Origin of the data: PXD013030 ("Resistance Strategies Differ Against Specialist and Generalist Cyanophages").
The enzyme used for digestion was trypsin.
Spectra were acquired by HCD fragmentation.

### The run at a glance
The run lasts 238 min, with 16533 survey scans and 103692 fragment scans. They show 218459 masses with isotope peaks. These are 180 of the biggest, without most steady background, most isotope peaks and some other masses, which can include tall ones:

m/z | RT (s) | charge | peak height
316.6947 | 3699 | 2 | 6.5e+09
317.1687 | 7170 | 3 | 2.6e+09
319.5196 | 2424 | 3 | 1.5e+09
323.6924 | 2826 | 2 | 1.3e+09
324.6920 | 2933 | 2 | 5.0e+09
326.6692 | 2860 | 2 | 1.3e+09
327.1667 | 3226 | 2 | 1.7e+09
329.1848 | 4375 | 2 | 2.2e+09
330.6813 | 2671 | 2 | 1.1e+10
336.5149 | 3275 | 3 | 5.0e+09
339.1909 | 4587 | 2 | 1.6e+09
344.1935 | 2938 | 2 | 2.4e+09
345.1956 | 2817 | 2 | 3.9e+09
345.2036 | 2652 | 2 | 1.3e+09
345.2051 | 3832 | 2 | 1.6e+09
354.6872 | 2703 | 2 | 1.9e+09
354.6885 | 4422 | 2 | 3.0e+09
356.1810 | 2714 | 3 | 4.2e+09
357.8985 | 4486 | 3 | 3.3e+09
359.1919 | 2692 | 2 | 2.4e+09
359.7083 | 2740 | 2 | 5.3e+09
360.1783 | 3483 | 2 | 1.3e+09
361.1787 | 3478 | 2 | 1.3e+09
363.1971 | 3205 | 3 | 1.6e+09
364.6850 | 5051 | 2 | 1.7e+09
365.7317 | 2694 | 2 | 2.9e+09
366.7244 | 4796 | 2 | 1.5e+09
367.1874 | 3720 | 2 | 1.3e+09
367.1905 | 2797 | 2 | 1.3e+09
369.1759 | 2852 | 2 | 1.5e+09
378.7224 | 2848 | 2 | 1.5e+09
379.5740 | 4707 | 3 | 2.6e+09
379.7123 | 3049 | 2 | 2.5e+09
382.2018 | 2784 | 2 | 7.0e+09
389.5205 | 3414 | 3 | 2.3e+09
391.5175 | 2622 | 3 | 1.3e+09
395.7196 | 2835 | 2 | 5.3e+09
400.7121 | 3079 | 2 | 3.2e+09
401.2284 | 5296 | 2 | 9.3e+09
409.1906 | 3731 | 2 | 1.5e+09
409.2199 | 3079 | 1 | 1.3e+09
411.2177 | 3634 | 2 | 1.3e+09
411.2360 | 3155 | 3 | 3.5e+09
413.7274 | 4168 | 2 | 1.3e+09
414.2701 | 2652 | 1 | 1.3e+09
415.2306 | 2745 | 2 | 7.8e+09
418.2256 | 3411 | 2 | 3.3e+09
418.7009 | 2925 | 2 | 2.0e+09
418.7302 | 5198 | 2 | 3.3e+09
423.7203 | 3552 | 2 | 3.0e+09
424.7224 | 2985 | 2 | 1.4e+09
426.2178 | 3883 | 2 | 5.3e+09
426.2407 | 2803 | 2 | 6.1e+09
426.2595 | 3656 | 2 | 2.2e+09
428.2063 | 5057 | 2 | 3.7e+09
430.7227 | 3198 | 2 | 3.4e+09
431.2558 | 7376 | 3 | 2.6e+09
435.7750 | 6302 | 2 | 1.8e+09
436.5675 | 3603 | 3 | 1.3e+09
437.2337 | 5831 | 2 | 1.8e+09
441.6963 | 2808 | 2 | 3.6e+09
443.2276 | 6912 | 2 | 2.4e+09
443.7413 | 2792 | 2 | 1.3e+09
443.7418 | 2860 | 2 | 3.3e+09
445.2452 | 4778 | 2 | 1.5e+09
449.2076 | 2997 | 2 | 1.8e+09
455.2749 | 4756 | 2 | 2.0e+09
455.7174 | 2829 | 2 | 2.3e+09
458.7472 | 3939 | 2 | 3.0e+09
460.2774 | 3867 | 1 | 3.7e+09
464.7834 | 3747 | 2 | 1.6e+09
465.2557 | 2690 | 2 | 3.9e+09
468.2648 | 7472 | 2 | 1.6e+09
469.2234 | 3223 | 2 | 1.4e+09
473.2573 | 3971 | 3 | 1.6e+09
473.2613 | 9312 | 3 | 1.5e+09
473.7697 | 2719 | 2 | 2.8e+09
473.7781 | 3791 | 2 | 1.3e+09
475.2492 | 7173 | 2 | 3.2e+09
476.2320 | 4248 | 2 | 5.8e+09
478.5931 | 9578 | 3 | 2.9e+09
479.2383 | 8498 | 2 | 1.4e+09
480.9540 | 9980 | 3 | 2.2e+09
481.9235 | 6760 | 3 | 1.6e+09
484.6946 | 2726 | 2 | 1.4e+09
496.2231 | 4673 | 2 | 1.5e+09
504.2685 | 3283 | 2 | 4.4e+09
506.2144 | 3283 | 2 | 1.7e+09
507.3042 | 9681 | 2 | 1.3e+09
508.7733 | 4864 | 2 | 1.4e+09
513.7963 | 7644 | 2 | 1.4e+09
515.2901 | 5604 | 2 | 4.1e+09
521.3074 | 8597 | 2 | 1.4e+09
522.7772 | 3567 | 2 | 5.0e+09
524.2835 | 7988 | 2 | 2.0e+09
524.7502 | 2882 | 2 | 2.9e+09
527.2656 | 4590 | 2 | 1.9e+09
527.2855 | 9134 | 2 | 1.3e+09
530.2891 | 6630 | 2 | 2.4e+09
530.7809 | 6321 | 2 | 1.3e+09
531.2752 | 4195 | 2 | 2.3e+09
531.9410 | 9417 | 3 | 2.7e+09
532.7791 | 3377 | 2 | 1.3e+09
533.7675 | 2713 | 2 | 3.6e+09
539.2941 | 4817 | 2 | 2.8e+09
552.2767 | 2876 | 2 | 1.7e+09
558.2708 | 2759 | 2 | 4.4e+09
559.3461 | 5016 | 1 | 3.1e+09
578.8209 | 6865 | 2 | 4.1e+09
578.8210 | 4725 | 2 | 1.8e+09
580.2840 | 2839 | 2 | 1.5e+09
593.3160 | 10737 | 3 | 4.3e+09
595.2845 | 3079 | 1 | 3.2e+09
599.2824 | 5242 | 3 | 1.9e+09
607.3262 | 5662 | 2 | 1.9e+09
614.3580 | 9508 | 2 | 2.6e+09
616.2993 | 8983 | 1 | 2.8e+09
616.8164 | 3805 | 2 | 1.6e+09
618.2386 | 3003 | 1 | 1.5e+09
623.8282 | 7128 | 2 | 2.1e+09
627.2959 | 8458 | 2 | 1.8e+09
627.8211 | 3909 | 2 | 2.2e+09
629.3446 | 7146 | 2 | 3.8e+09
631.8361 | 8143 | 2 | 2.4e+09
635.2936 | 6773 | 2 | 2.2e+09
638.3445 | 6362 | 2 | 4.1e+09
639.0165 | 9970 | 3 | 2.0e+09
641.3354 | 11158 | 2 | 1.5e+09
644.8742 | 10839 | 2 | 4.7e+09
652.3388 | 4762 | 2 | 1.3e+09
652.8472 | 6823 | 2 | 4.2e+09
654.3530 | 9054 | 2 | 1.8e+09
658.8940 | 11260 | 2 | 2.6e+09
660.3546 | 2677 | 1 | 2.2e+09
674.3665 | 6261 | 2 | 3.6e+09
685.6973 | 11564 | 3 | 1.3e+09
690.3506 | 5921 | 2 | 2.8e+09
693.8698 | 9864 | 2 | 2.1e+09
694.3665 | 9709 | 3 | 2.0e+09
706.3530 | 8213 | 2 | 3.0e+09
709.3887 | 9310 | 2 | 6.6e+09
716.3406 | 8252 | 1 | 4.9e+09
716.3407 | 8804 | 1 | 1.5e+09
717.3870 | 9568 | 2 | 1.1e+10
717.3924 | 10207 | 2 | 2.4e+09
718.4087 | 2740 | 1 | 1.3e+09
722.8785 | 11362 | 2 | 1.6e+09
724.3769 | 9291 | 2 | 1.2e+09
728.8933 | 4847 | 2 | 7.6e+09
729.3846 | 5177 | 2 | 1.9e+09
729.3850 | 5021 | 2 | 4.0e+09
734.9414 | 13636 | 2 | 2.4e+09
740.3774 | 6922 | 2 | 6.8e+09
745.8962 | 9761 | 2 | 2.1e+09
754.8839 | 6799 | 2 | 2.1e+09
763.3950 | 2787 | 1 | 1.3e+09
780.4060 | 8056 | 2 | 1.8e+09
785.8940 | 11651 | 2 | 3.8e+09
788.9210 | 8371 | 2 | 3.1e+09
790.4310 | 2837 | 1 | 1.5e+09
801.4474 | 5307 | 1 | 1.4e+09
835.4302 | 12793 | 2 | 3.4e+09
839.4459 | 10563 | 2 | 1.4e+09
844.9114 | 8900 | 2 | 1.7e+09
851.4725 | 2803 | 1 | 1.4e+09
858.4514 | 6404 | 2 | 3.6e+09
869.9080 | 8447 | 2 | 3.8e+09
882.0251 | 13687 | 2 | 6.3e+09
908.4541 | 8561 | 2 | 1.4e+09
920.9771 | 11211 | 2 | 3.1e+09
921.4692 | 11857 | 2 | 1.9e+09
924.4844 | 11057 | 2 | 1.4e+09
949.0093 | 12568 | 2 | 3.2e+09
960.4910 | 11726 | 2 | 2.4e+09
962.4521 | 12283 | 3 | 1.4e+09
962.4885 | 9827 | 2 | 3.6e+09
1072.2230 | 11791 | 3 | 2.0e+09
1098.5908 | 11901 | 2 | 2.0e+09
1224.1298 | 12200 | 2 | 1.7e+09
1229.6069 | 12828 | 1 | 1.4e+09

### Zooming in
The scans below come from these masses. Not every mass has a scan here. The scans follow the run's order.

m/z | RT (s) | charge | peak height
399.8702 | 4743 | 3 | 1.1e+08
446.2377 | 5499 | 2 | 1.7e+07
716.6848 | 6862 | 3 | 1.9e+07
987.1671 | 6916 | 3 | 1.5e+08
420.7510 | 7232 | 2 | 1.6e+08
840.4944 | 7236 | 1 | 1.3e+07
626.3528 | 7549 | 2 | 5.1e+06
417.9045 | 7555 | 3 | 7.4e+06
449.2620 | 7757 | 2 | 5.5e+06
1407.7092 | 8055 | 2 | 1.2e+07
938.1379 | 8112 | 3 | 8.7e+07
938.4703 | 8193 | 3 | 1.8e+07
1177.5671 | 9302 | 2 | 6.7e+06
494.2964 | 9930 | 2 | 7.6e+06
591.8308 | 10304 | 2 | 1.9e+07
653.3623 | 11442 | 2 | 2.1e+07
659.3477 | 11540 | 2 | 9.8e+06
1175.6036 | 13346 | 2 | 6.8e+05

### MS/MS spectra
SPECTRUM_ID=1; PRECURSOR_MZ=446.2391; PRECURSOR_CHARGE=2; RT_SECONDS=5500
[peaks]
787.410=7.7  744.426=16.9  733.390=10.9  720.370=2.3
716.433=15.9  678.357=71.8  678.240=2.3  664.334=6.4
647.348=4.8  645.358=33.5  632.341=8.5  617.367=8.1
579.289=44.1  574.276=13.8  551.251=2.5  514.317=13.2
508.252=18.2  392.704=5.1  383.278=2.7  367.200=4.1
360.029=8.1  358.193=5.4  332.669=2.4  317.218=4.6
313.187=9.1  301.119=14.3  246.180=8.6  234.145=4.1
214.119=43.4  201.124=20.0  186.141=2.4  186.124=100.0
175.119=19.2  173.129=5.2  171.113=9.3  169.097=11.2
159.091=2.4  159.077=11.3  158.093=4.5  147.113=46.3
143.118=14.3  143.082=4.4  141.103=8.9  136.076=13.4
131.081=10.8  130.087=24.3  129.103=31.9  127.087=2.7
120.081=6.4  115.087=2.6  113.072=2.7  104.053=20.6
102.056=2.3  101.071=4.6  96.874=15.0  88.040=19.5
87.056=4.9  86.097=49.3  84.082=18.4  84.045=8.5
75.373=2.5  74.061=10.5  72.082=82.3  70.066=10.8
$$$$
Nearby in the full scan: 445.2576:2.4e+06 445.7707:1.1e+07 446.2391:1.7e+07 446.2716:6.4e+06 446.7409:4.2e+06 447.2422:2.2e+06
Assignments: 175.119 is y1 +R; 508.252 is y4 +GFE; 579.289 is y5 +A; 678.357 is y6 +V; 214.119 is b2 +NV; 313.187 is b3 +V; 158.093 is y1-NH3; 367.200 is b4-NH3; 87.056 is a1; 186.124 is a2; 143.118 is int VA-CO; 171.113 is int VA; 72.082 is imm V; 84.045 is imm E-H2O; 102.056 is imm E; 120.081 is imm F
Best match: NVVAGFER (90%)

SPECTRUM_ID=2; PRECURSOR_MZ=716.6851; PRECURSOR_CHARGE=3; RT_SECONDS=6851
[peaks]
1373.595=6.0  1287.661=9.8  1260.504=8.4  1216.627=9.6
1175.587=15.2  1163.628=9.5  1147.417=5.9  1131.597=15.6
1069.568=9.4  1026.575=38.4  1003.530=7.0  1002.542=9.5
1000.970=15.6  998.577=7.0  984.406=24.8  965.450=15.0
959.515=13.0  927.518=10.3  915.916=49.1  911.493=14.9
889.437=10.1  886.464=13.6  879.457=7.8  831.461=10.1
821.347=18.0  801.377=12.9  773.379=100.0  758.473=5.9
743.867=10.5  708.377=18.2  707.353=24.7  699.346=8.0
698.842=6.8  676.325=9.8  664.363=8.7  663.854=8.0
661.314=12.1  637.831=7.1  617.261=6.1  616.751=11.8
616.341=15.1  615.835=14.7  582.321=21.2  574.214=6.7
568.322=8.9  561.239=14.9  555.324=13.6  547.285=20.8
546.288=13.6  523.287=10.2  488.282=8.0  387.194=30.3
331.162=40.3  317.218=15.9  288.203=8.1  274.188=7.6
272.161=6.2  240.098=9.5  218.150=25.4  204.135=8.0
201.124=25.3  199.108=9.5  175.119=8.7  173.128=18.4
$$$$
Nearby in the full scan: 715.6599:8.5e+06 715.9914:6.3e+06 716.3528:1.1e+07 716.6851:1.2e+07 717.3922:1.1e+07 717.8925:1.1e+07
Assignments: 218.150 is y2 +AK; 317.218 is y3 +V; 546.288 is y6 +GGD; 661.314 is y7 +N(deam); 331.162 is y7²⁺; 821.347 is y8 +C(cam); 984.406 is y9 +Y; 561.239 is y10²⁺ +H; 1026.575 is b10; 1163.628 is b11 +H; 582.321 is b11²⁺; 663.854 is b12²⁺ +Y; 743.867 is b13²⁺ +C(cam); 801.377 is b14²⁺ +N(deam); 915.916 is b17²⁺ +GGD; 965.450 is b18²⁺ +V; 1000.970 is b19²⁺ +A; 201.124 is y2-NH3; 998.577 is a10
Best match: GGFIERPVAVHYC(cam)N(deam)GGDVAK as its M+1 isotope (85%) or none of these (15%)

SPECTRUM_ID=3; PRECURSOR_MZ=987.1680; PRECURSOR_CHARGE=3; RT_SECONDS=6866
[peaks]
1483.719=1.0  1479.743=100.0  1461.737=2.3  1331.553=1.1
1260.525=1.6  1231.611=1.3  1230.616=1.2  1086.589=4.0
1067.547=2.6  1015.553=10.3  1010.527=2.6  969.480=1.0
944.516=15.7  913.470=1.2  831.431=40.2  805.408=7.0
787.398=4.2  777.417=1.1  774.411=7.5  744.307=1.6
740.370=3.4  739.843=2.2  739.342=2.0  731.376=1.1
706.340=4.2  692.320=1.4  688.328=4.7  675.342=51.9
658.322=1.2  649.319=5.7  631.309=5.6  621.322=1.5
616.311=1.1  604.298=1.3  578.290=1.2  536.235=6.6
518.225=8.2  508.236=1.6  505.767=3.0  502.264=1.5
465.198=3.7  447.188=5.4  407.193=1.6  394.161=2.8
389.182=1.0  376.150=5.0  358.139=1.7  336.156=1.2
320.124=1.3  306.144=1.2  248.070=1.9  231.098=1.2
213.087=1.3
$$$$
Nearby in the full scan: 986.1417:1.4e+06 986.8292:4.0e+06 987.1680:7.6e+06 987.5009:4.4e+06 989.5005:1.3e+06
Assignments: none made
Best match: no peptide assigned

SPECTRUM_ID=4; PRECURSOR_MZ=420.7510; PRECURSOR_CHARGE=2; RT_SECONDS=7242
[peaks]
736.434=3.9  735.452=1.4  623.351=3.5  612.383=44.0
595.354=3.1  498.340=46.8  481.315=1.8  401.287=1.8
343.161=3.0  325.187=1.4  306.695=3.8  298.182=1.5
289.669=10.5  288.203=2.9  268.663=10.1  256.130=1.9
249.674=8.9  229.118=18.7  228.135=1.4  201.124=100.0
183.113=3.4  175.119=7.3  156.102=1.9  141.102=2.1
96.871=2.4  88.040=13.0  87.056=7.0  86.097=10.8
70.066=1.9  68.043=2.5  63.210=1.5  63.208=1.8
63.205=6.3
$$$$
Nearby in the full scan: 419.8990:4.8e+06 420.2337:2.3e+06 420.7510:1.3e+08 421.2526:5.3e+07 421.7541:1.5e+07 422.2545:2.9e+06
Assignments: 175.119 is y1 +R; 288.203 is y2 +L; 401.287 is y3 +L; 498.340 is y4 +P; 249.674 is y4²⁺; 612.383 is y5 +N; 306.695 is y5²⁺; 229.118 is b2 +DI; 343.161 is b3 +N; 481.315 is y4-NH3; 595.354 is y5-NH3; 298.182 is y5-NH3²⁺; 88.040 is a1; 201.124 is a2; 228.135 is int IN; 325.187 is int INP; 70.066 is imm P; 86.097 is imm L/I; 87.056 is imm N
Best match: DINPLLR (98%)

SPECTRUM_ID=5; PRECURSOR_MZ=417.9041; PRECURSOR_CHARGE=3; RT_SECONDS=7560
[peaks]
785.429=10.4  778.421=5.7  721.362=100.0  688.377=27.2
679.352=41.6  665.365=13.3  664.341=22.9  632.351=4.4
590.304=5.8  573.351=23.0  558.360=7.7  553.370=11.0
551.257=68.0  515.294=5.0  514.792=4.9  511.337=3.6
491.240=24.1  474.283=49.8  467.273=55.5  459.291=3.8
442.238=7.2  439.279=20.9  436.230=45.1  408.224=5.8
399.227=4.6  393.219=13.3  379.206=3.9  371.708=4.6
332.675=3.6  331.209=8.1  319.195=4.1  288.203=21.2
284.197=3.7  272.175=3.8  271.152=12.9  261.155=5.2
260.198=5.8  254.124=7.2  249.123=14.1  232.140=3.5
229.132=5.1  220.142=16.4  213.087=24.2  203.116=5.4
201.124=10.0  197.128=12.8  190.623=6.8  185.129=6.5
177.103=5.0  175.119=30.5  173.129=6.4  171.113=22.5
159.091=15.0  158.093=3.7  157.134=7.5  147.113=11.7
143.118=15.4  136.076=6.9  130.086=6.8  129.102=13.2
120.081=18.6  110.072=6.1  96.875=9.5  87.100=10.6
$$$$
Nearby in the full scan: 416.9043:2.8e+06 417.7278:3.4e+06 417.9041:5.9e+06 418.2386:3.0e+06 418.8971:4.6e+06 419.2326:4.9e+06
Assignments: 175.119 is y1 +R; 288.203 is y2 +L; 474.283 is y3 +W; 573.351 is y4 +V; 688.377 is y5 +D; 785.429 is y6 +P; 393.219 is y6²⁺; 271.152 is b2 +NR; 467.273 is b4 +PV; 679.352 is b6 +PD; 778.421 is b7 +V; 158.093 is y1-NH3; 229.132 is y3-NH3²⁺; 254.124 is b2-NH3; 439.279 is a4; 159.091 is imm W
Best match: NRPVPDVWLR (99%)

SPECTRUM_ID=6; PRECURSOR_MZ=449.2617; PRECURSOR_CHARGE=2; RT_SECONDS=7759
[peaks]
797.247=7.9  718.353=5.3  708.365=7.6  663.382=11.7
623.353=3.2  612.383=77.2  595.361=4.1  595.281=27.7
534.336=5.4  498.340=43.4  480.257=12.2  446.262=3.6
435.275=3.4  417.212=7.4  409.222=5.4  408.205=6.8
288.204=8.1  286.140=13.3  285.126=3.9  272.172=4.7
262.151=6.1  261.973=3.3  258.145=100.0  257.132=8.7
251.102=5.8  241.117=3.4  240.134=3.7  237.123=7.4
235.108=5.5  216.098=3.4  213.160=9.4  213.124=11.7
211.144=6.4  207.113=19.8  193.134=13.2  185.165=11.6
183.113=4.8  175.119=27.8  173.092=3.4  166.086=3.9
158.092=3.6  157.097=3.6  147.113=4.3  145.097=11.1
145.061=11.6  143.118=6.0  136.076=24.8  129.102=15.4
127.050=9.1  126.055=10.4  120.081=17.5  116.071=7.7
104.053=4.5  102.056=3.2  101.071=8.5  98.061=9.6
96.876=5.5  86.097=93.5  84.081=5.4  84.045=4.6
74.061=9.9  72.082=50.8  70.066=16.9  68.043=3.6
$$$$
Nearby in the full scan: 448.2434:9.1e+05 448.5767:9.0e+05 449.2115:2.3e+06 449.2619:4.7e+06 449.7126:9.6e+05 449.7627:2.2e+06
Assignments: 175.119 is y1 +R; 288.204 is y2 +L; 498.340 is y4 +PL; 612.383 is y5 +N; 286.140 is b2 +(cam)-DI; 158.092 is y1-NH3; 595.361 is y5-NH3; 145.061 is a1; 258.145 is a2; 211.144 is int PL; 70.066 is imm P; 86.097 is imm L/I
Best match: (cam)-DINPLLR (20%) or D(cam)INPLLR (5%) or none of these (75%)

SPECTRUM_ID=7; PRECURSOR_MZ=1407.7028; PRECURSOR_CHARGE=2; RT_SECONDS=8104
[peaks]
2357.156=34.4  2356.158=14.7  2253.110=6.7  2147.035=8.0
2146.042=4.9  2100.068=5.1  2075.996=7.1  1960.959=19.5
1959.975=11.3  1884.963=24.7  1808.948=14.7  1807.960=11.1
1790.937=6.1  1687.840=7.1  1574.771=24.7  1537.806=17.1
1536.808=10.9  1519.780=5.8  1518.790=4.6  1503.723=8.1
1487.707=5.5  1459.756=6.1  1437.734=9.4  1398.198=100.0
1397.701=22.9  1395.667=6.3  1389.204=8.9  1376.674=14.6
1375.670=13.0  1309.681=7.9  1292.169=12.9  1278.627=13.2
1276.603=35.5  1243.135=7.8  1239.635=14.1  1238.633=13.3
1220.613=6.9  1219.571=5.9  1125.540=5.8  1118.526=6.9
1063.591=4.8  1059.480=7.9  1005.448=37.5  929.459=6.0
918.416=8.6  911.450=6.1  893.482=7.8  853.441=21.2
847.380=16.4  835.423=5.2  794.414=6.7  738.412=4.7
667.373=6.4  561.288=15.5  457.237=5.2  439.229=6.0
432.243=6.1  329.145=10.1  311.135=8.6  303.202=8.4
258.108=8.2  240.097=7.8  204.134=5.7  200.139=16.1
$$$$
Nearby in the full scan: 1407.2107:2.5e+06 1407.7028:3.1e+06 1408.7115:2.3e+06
Assignments: 204.134 is y2 +GK; 303.202 is y3 +V; 432.243 is y4 +E; 561.288 is y5 +E; 847.380 is y8 +GND; 918.416 is y9 +A; 1005.448 is y10 +S; 1118.526 is y11 +I; 1219.571 is y12 +T; 1276.603 is y13 +G; 1375.670 is y14 +V; 1503.723 is y15 +Q; 1574.771 is y16 +A; 1687.840 is y17 +I; 1959.975 is y20 +SNA; 2146.042 is y22 +AD; 2356.158 is y24 +PI; 258.108 is b2 +EQ; 329.145 is b3 +A; 457.237 is b4 +K; 667.373 is b6 +PI; 738.412 is b7 +A; 853.441 is b8 +D; 1125.540 is b11 +SNA; 1238.633 is b12 +I; 1309.681 is b13 +A; 1437.734 is b14 +Q; 1536.808 is b15 +V; 1807.960 is b18 +GTI; 240.097 is b2-H2O; 311.135 is b3-H2O; 439.229 is b4-H2O; 835.423 is b8-H2O; 1220.613 is b12-H2O; 1518.790 is b15-H2O; 1519.780 is b15-NH3; 1790.937 is b18-NH3; 1397.701 is prec-H2O²⁺; 1398.198 is prec-NH3²⁺; 200.139 is int AK; 1239.635 is b12 M+1; 1376.674 is y14 M+1; 1537.806 is b15 M+1; 2147.035 is y22 M+1; 2357.156 is y24 M+1
Best match: EQAKPIADSNAIAQVGTISAGNDEEVGK as its M+2 isotope (99%)

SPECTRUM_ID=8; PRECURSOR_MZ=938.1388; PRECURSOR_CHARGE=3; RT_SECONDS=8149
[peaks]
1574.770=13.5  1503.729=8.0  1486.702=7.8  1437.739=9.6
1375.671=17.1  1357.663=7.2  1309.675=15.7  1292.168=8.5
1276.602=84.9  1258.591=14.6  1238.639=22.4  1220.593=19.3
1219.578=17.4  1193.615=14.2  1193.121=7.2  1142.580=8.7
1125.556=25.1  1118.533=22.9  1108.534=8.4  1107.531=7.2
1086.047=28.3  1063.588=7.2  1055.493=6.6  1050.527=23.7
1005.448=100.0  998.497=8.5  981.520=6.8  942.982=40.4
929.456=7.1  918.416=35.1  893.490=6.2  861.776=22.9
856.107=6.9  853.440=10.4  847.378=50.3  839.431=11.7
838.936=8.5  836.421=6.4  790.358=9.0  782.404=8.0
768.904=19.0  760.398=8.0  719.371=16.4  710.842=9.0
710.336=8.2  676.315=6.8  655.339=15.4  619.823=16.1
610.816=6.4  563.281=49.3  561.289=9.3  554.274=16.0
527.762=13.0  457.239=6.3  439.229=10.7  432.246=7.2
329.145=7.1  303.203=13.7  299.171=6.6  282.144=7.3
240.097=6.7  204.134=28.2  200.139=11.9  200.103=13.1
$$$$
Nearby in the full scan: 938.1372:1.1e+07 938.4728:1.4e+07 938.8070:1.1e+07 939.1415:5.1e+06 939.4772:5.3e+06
Assignments: 204.134 is y2 +GK; 303.203 is y3 +V; 432.246 is y4 +E; 561.289 is y5 +E; 676.315 is y6 +D; 790.358 is y7 +N; 847.378 is y8 +G; 918.416 is y9 +A; 1005.448 is y10 +S; 1118.533 is y11 +I; 1219.578 is y12 +T; 1276.602 is y13 +G; 1375.671 is y14 +V; 1503.729 is y15 +Q; 1574.770 is y16 +A; 329.145 is b3 +EQA; 457.239 is b4 +K; 853.440 is b8; 527.762 is b10²⁺ +SN; 1125.556 is b11 +A; 563.281 is b11²⁺; 1238.639 is b12 +I; 619.823 is b12²⁺; 1309.675 is b13 +A; 655.339 is b13²⁺; 1437.739 is b14 +Q; 719.371 is b14²⁺; 768.904 is b15²⁺ +V; 1258.591 is y13-H2O; 1357.663 is y14-H2O; 1486.702 is y15-NH3; 240.097 is b2-H2O; 439.229 is b4-H2O; 836.421 is b8-NH3; 1108.534 is b11-NH3; 554.274 is b11-H2O²⁺; 610.816 is b12-H2O²⁺; 760.398 is b15-NH3²⁺; 838.936 is b17-H2O²⁺; 839.431 is b17-NH3²⁺; 200.103 is int QA; 200.139 is int AK; 299.171 is int NAI
Best match: EQAKPIADSNAIAQVGTISAGNDEEVGK (99%)

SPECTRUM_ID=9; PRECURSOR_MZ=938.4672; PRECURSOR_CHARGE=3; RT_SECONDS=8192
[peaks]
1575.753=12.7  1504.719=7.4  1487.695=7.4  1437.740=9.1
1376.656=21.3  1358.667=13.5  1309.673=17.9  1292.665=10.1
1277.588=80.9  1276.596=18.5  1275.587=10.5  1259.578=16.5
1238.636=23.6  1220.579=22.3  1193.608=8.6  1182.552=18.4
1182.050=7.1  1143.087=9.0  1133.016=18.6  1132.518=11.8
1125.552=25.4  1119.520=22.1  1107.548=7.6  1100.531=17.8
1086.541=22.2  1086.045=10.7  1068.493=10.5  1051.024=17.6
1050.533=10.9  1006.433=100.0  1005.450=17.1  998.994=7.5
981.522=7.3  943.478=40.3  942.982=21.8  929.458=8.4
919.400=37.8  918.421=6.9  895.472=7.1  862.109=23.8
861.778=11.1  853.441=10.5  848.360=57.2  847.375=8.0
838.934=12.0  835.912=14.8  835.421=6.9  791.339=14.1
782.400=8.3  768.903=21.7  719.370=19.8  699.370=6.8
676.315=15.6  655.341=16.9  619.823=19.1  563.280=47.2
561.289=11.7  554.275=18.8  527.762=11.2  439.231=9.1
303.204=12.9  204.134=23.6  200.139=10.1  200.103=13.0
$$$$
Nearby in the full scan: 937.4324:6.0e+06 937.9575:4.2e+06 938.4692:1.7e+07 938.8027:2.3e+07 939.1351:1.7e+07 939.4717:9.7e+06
Compared with scan 8, the neutral mass is about 0.99 Da heavier. The peaks in common include scan 8's b13²⁺, b14, b14²⁺, b15²⁺, y2, y3, y5 and y6. Shifted by that mass: scan 8's y7 to 791.339, y8 to 848.360, y9 to 919.400, y10 to 1006.433, y11 to 1119.520.
Assignments: 204.134 is y2 +GK; 303.204 is y3 +V; 561.289 is y5 +EE; 676.315 is y6 +D; 791.339 is y7 +N(deam); 848.360 is y8 +G; 919.400 is y9 +A; 1006.433 is y10 +S; 1119.520 is y11 +I; 1277.588 is y13 +GT; 1376.656 is y14 +V; 1504.719 is y15 +Q; 1575.753 is y16 +A; 853.441 is b8; 527.762 is b10²⁺ +SN; 1125.552 is b11 +A; 563.280 is b11²⁺; 1238.636 is b12 +I; 619.823 is b12²⁺; 1309.673 is b13 +A; 655.341 is b13²⁺; 1437.740 is b14 +Q; 719.370 is b14²⁺; 768.903 is b15²⁺ +V; 1259.578 is y13-H2O; 1487.695 is y15-NH3; 835.912 is y17-H2O²⁺; 439.231 is b4-H2O; 1107.548 is b11-H2O; 554.275 is b11-H2O²⁺; 838.934 is b17-H2O²⁺; 895.472 is b18-H2O²⁺; 200.103 is int QA; 200.139 is int AK
Best match: EQAKPIADSNAIAQVGTISAGN(deam)DEEVGK (98%)

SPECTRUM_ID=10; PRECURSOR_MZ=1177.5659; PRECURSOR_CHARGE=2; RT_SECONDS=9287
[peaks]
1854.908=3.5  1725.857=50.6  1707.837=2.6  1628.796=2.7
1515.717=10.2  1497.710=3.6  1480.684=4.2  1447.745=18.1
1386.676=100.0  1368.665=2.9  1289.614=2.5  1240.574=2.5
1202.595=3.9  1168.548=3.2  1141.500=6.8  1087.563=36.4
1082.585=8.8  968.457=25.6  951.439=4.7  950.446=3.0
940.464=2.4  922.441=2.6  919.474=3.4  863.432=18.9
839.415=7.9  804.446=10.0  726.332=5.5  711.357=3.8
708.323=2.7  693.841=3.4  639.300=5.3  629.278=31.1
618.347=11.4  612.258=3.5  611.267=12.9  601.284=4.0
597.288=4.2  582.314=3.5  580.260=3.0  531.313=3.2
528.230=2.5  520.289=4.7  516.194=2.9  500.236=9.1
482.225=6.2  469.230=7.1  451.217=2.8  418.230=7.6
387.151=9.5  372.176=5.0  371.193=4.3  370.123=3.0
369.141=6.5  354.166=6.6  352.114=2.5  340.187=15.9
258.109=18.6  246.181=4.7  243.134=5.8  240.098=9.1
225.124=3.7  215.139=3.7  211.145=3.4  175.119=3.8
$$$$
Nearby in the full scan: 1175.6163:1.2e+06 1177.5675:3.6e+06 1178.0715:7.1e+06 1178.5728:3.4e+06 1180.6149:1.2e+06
Assignments: 246.181 is y2 +VK; 418.230 is y4 +GD; 531.313 is y5 +L; 618.347 is y6 +S; 804.446 is y8 +SV; 919.474 is y9 +D; 1087.563 is y11 +PA; 1202.595 is y12 +D; 1289.614 is y13 +S; 1386.676 is y14 +P; 693.841 is y14²⁺; 1515.717 is y15 +E; 1628.796 is y16 +L; 1725.857 is y17 +P; 863.432 is y17²⁺; 1854.908 is y18 +E; 243.134 is b2 +EI; 372.176 is b3 +E; 500.236 is b4 +Q; 629.278 is b5 +E; 726.332 is b6 +P; 839.415 is b7 +L; 968.457 is b8 +E; 1368.665 is y14-H2O; 1497.710 is y15-H2O; 1707.837 is y17-H2O; 225.124 is b2-H2O; 354.166 is b3-H2O; 482.225 is b4-H2O; 611.267 is b5-H2O; 612.258 is b5-NH3; 708.323 is b6-H2O; 950.446 is b8-H2O; 951.439 is b8-NH3; 215.139 is a2; 601.284 is a5; 940.464 is a8; 211.145 is int PL; 240.098 is int EQ-H2O; 258.109 is int EQ; 340.187 is int EPL; 369.141 is int EQE-H2O; 371.193 is int IEQ; 387.151 is int EQE; 469.230 is int EPLE; 639.300 is int PLEPSD
Best match: EIEQEPLEPSDPADSVSLGDVK (99%)

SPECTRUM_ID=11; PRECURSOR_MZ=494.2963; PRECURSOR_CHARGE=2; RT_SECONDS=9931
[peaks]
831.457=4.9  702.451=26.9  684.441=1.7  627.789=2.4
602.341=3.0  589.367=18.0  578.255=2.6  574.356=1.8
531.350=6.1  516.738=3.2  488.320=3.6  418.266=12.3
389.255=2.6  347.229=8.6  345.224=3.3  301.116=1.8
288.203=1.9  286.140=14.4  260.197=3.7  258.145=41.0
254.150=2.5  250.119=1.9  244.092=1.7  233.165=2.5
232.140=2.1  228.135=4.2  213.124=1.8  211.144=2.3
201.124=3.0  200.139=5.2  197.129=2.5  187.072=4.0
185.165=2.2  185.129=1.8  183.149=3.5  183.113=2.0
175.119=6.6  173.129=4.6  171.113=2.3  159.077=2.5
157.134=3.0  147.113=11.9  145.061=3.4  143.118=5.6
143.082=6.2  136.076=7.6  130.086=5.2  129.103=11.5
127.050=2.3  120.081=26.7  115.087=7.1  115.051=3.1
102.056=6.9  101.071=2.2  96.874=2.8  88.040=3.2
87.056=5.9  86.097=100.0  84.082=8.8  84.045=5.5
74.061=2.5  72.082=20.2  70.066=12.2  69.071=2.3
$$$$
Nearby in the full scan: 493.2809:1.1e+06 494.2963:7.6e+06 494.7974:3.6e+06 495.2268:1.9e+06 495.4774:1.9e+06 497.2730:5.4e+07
Assignments: 175.119 is y1 +R; 288.203 is y2 +L; 389.255 is y3 +T; 488.320 is y4 +V; 589.367 is y5 +T; 702.451 is y6 +L; 286.140 is b2 +(cam)-DL; 684.441 is y6-H2O; 145.061 is a1; 258.145 is a2; 173.129 is int TV-CO; 183.113 is int TV-H2O; 201.124 is int TV; 72.082 is imm V; 74.061 is imm T; 86.097 is imm L/I; 88.040 is imm D
Best match: (cam)-DLLTVTLR (60%) or D(cam)LLTVTLR (10%) or none of these (30%)

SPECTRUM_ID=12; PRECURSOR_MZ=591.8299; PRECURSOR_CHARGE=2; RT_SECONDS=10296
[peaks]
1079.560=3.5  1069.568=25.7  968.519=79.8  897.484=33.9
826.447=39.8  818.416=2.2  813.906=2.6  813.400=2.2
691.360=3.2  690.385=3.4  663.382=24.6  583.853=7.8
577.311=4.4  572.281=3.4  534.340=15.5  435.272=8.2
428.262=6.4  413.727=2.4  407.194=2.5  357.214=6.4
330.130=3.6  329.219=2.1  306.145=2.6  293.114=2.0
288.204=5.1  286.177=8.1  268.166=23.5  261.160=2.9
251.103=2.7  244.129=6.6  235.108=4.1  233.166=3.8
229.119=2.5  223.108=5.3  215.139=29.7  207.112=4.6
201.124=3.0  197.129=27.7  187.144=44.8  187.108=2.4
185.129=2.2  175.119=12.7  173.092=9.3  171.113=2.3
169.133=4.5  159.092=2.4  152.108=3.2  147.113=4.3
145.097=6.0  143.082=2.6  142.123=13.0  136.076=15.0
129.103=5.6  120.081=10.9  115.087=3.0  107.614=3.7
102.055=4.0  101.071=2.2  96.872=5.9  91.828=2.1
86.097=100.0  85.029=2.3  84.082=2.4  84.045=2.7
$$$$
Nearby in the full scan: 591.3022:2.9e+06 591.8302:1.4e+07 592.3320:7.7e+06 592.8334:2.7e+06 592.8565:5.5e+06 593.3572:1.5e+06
Assignments: 175.119 is y1 +R; 288.204 is y2 +L; 435.272 is y3 +F; 534.340 is y4 +V; 663.382 is y5 +E; 826.447 is y6 +Y; 413.727 is y6²⁺; 897.484 is y7 +A; 968.519 is y8 +A; 1069.568 is y9 +T; 215.139 is b2 +IT; 286.177 is b3 +A; 357.214 is b4 +A; 197.129 is b2-H2O; 268.166 is b3-H2O; 187.144 is a2; 329.219 is a4; 115.087 is int AA-CO; 143.082 is int AA; 145.097 is int TA-CO; 173.092 is int TA; 201.124 is int EV-CO; 207.112 is int AY-CO; 229.119 is int EV; 233.166 is int FL-CO; 235.108 is int AY; 244.129 is int TAA; 261.160 is int FL; 293.114 is int YE; 306.145 is int AAY; 407.194 is int TAAY; 84.045 is imm E-H2O; 86.097 is imm L/I; 102.055 is imm E; 120.081 is imm F; 136.076 is imm Y
Best match: ITAAYEVFLR (99%)

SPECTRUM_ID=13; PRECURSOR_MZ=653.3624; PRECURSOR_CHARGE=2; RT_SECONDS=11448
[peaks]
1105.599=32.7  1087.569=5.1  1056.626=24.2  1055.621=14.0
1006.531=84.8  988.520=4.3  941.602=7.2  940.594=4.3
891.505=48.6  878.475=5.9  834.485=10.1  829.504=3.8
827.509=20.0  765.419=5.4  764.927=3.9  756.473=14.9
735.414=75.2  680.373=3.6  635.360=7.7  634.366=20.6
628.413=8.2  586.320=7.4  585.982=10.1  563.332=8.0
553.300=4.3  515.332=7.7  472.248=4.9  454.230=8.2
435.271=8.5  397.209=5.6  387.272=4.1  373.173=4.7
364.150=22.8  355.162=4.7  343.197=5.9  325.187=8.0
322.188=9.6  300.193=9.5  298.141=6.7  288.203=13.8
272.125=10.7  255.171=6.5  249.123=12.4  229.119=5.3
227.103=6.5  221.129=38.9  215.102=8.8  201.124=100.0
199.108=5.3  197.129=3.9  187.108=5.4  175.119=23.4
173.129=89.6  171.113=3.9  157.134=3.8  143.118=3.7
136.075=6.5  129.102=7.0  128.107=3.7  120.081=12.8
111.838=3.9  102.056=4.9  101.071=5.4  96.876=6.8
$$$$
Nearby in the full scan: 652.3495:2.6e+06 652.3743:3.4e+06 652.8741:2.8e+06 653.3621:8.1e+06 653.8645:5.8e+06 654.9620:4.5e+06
Assignments: 175.119 is y1 +R; 322.188 is y2 +F; 435.271 is y3 +L; 563.332 is y4 +Q; 634.366 is y5 +A; 735.414 is y6 +T; 834.485 is y7 +V; 891.505 is y8 +G; 1006.531 is y9 +D; 1105.599 is y10 +V; 553.300 is y10²⁺; 201.124 is b2 +SL; 300.193 is b3 +V; 988.520 is y9-H2O; 397.209 is b4-H2O; 454.230 is b5-H2O; 173.129 is a2; 187.108 is int VD-CO; 215.102 is int VD; 272.125 is int VDG; 373.173 is int DGVT; 101.071 is imm Q; 120.081 is imm F
Best match: SLVDGVTAQLFR (99%)
Probable second peptide in the scan: TFDLAQLQLVR, 2+, precursor 652.37. Ions: 249.123 is b2; 364.150 is b3; 387.272 is y3; 515.332 is y4; 628.413 is y5; 756.473 is y6; 827.509 is y7; 940.594 is y8; 1055.621 is y9

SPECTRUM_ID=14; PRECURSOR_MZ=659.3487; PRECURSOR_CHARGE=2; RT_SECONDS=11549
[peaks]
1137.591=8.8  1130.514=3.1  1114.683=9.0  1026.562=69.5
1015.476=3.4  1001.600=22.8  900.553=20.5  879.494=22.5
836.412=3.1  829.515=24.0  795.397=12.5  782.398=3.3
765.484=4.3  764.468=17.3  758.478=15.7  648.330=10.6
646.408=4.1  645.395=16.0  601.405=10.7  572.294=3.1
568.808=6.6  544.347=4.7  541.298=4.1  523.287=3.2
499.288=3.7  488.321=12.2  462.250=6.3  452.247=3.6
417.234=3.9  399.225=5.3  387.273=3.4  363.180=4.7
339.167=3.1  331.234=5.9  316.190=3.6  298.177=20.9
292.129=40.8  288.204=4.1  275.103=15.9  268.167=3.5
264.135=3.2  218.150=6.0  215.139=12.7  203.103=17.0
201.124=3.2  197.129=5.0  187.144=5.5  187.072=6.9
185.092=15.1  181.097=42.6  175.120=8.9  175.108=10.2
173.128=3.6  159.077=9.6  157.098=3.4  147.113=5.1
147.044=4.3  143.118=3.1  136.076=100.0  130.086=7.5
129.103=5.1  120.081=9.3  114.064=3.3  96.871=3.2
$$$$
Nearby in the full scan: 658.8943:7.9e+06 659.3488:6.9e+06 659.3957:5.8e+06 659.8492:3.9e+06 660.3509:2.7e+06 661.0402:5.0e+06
Assignments: 175.120 is y1 +R; 288.204 is y2 +L; 387.273 is y3 +V; 488.321 is y4 +T; 601.405 is y5 +L; 764.468 is y6 +Y; 879.494 is y7 +D; 1026.562 is y8 +F; 292.129 is b2 +YQ; 1137.591 is y9-NH3; 568.808 is y9-H2O²⁺; 275.103 is b2-NH3; 264.135 is a2; 173.128 is int TV-CO; 187.144 is int LT-CO; 197.129 is int LT-H2O; 201.124 is int TV; 215.139 is int LT; 120.081 is imm F; 136.076 is imm Y
Best match: YQFDYLTVLR (99%)
Probable second peptide in the scan: TTLTAAITNVLAK, 2+, precursor 658.89. Ions: 147.113 is y1; 203.103 is b2; 218.150 is y2; 331.234 is y3; 417.234 is b4; 544.347 is y5; 645.395 is y6; 758.478 is y7; 829.515 is y8; 900.553 is y9; 1001.600 is y10; 1114.683 is y11

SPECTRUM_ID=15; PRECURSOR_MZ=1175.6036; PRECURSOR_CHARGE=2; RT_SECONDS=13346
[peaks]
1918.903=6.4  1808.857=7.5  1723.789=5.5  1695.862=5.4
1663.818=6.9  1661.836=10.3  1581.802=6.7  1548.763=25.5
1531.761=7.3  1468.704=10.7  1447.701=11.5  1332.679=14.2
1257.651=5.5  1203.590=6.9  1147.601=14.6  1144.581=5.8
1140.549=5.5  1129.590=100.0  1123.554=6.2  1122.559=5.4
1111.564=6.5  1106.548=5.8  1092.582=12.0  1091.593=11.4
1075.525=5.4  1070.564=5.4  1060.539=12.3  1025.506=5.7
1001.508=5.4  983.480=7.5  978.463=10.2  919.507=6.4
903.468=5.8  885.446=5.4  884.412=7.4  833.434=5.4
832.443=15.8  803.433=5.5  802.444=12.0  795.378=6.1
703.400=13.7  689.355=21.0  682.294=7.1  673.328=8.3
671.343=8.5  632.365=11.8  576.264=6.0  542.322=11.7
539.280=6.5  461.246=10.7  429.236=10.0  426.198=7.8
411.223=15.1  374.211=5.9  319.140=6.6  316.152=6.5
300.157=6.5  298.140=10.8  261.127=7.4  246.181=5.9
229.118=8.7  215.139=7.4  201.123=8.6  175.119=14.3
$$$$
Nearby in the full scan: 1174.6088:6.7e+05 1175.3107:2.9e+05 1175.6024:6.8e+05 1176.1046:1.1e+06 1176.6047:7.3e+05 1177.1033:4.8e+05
Assignments: 246.181 is y2 +VK; 632.365 is y6; 703.400 is y7 +A; 832.443 is y8 +E; 1147.601 is y10 +W(ox)I; 1332.679 is y12 +GQ; 1447.701 is y13 +D; 1548.763 is y14 +T; 1661.836 is y15 +I; 1808.857 is y16 +M(ox); 229.118 is b2 +DI; 316.152 is b3 +S; 429.236 is b4 +L; 542.322 is b5 +L; 689.355 is b6 +M(ox); 802.444 is b7 +I; 903.468 is b8 +T; 1075.525 is b10 +DG; 1203.590 is b11 +Q; 1129.590 is y10-H2O; 1257.651 is y11-H2O; 298.140 is b3-H2O; 411.223 is b4-H2O; 671.343 is b6-H2O; 201.123 is a2; 215.139 is int IT; 261.127 is int LM(ox); 374.211 is int LLM(ox); 461.246 is int SLLM(ox)
Best match: DISLLM(ox)ITDGQW(ox)IEAGTEVVK (75%) or none of these (25%)

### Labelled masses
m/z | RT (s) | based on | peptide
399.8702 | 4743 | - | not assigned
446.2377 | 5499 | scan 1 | NVVAGFER
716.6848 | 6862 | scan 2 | GGFIERPVAVHYC(cam)N(deam)GGDVAK as its M+1 isotope
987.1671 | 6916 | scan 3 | not assigned
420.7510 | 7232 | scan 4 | DINPLLR
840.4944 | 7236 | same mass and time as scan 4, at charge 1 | DINPLLR
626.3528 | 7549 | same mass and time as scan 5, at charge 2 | NRPVPDVWLR
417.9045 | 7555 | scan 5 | NRPVPDVWLR
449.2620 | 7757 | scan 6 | (cam)-DINPLLR (only a guess)
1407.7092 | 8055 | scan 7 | EQAKPIADSNAIAQVGTISAGNDEEVGK as its M+2 isotope
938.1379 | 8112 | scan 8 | EQAKPIADSNAIAQVGTISAGNDEEVGK
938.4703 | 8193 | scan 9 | EQAKPIADSNAIAQVGTISAGN(deam)DEEVGK
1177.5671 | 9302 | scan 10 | EIEQEPLEPSDPADSVSLGDVK
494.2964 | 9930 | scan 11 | (cam)-DLLTVTLR (uncertain)
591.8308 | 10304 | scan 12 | ITAAYEVFLR
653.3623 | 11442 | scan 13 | SLVDGVTAQLFR
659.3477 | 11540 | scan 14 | YQFDYLTVLR
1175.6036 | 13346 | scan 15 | DISLLM(ox)ITDGQW(ox)IEAGTEVVK (uncertain)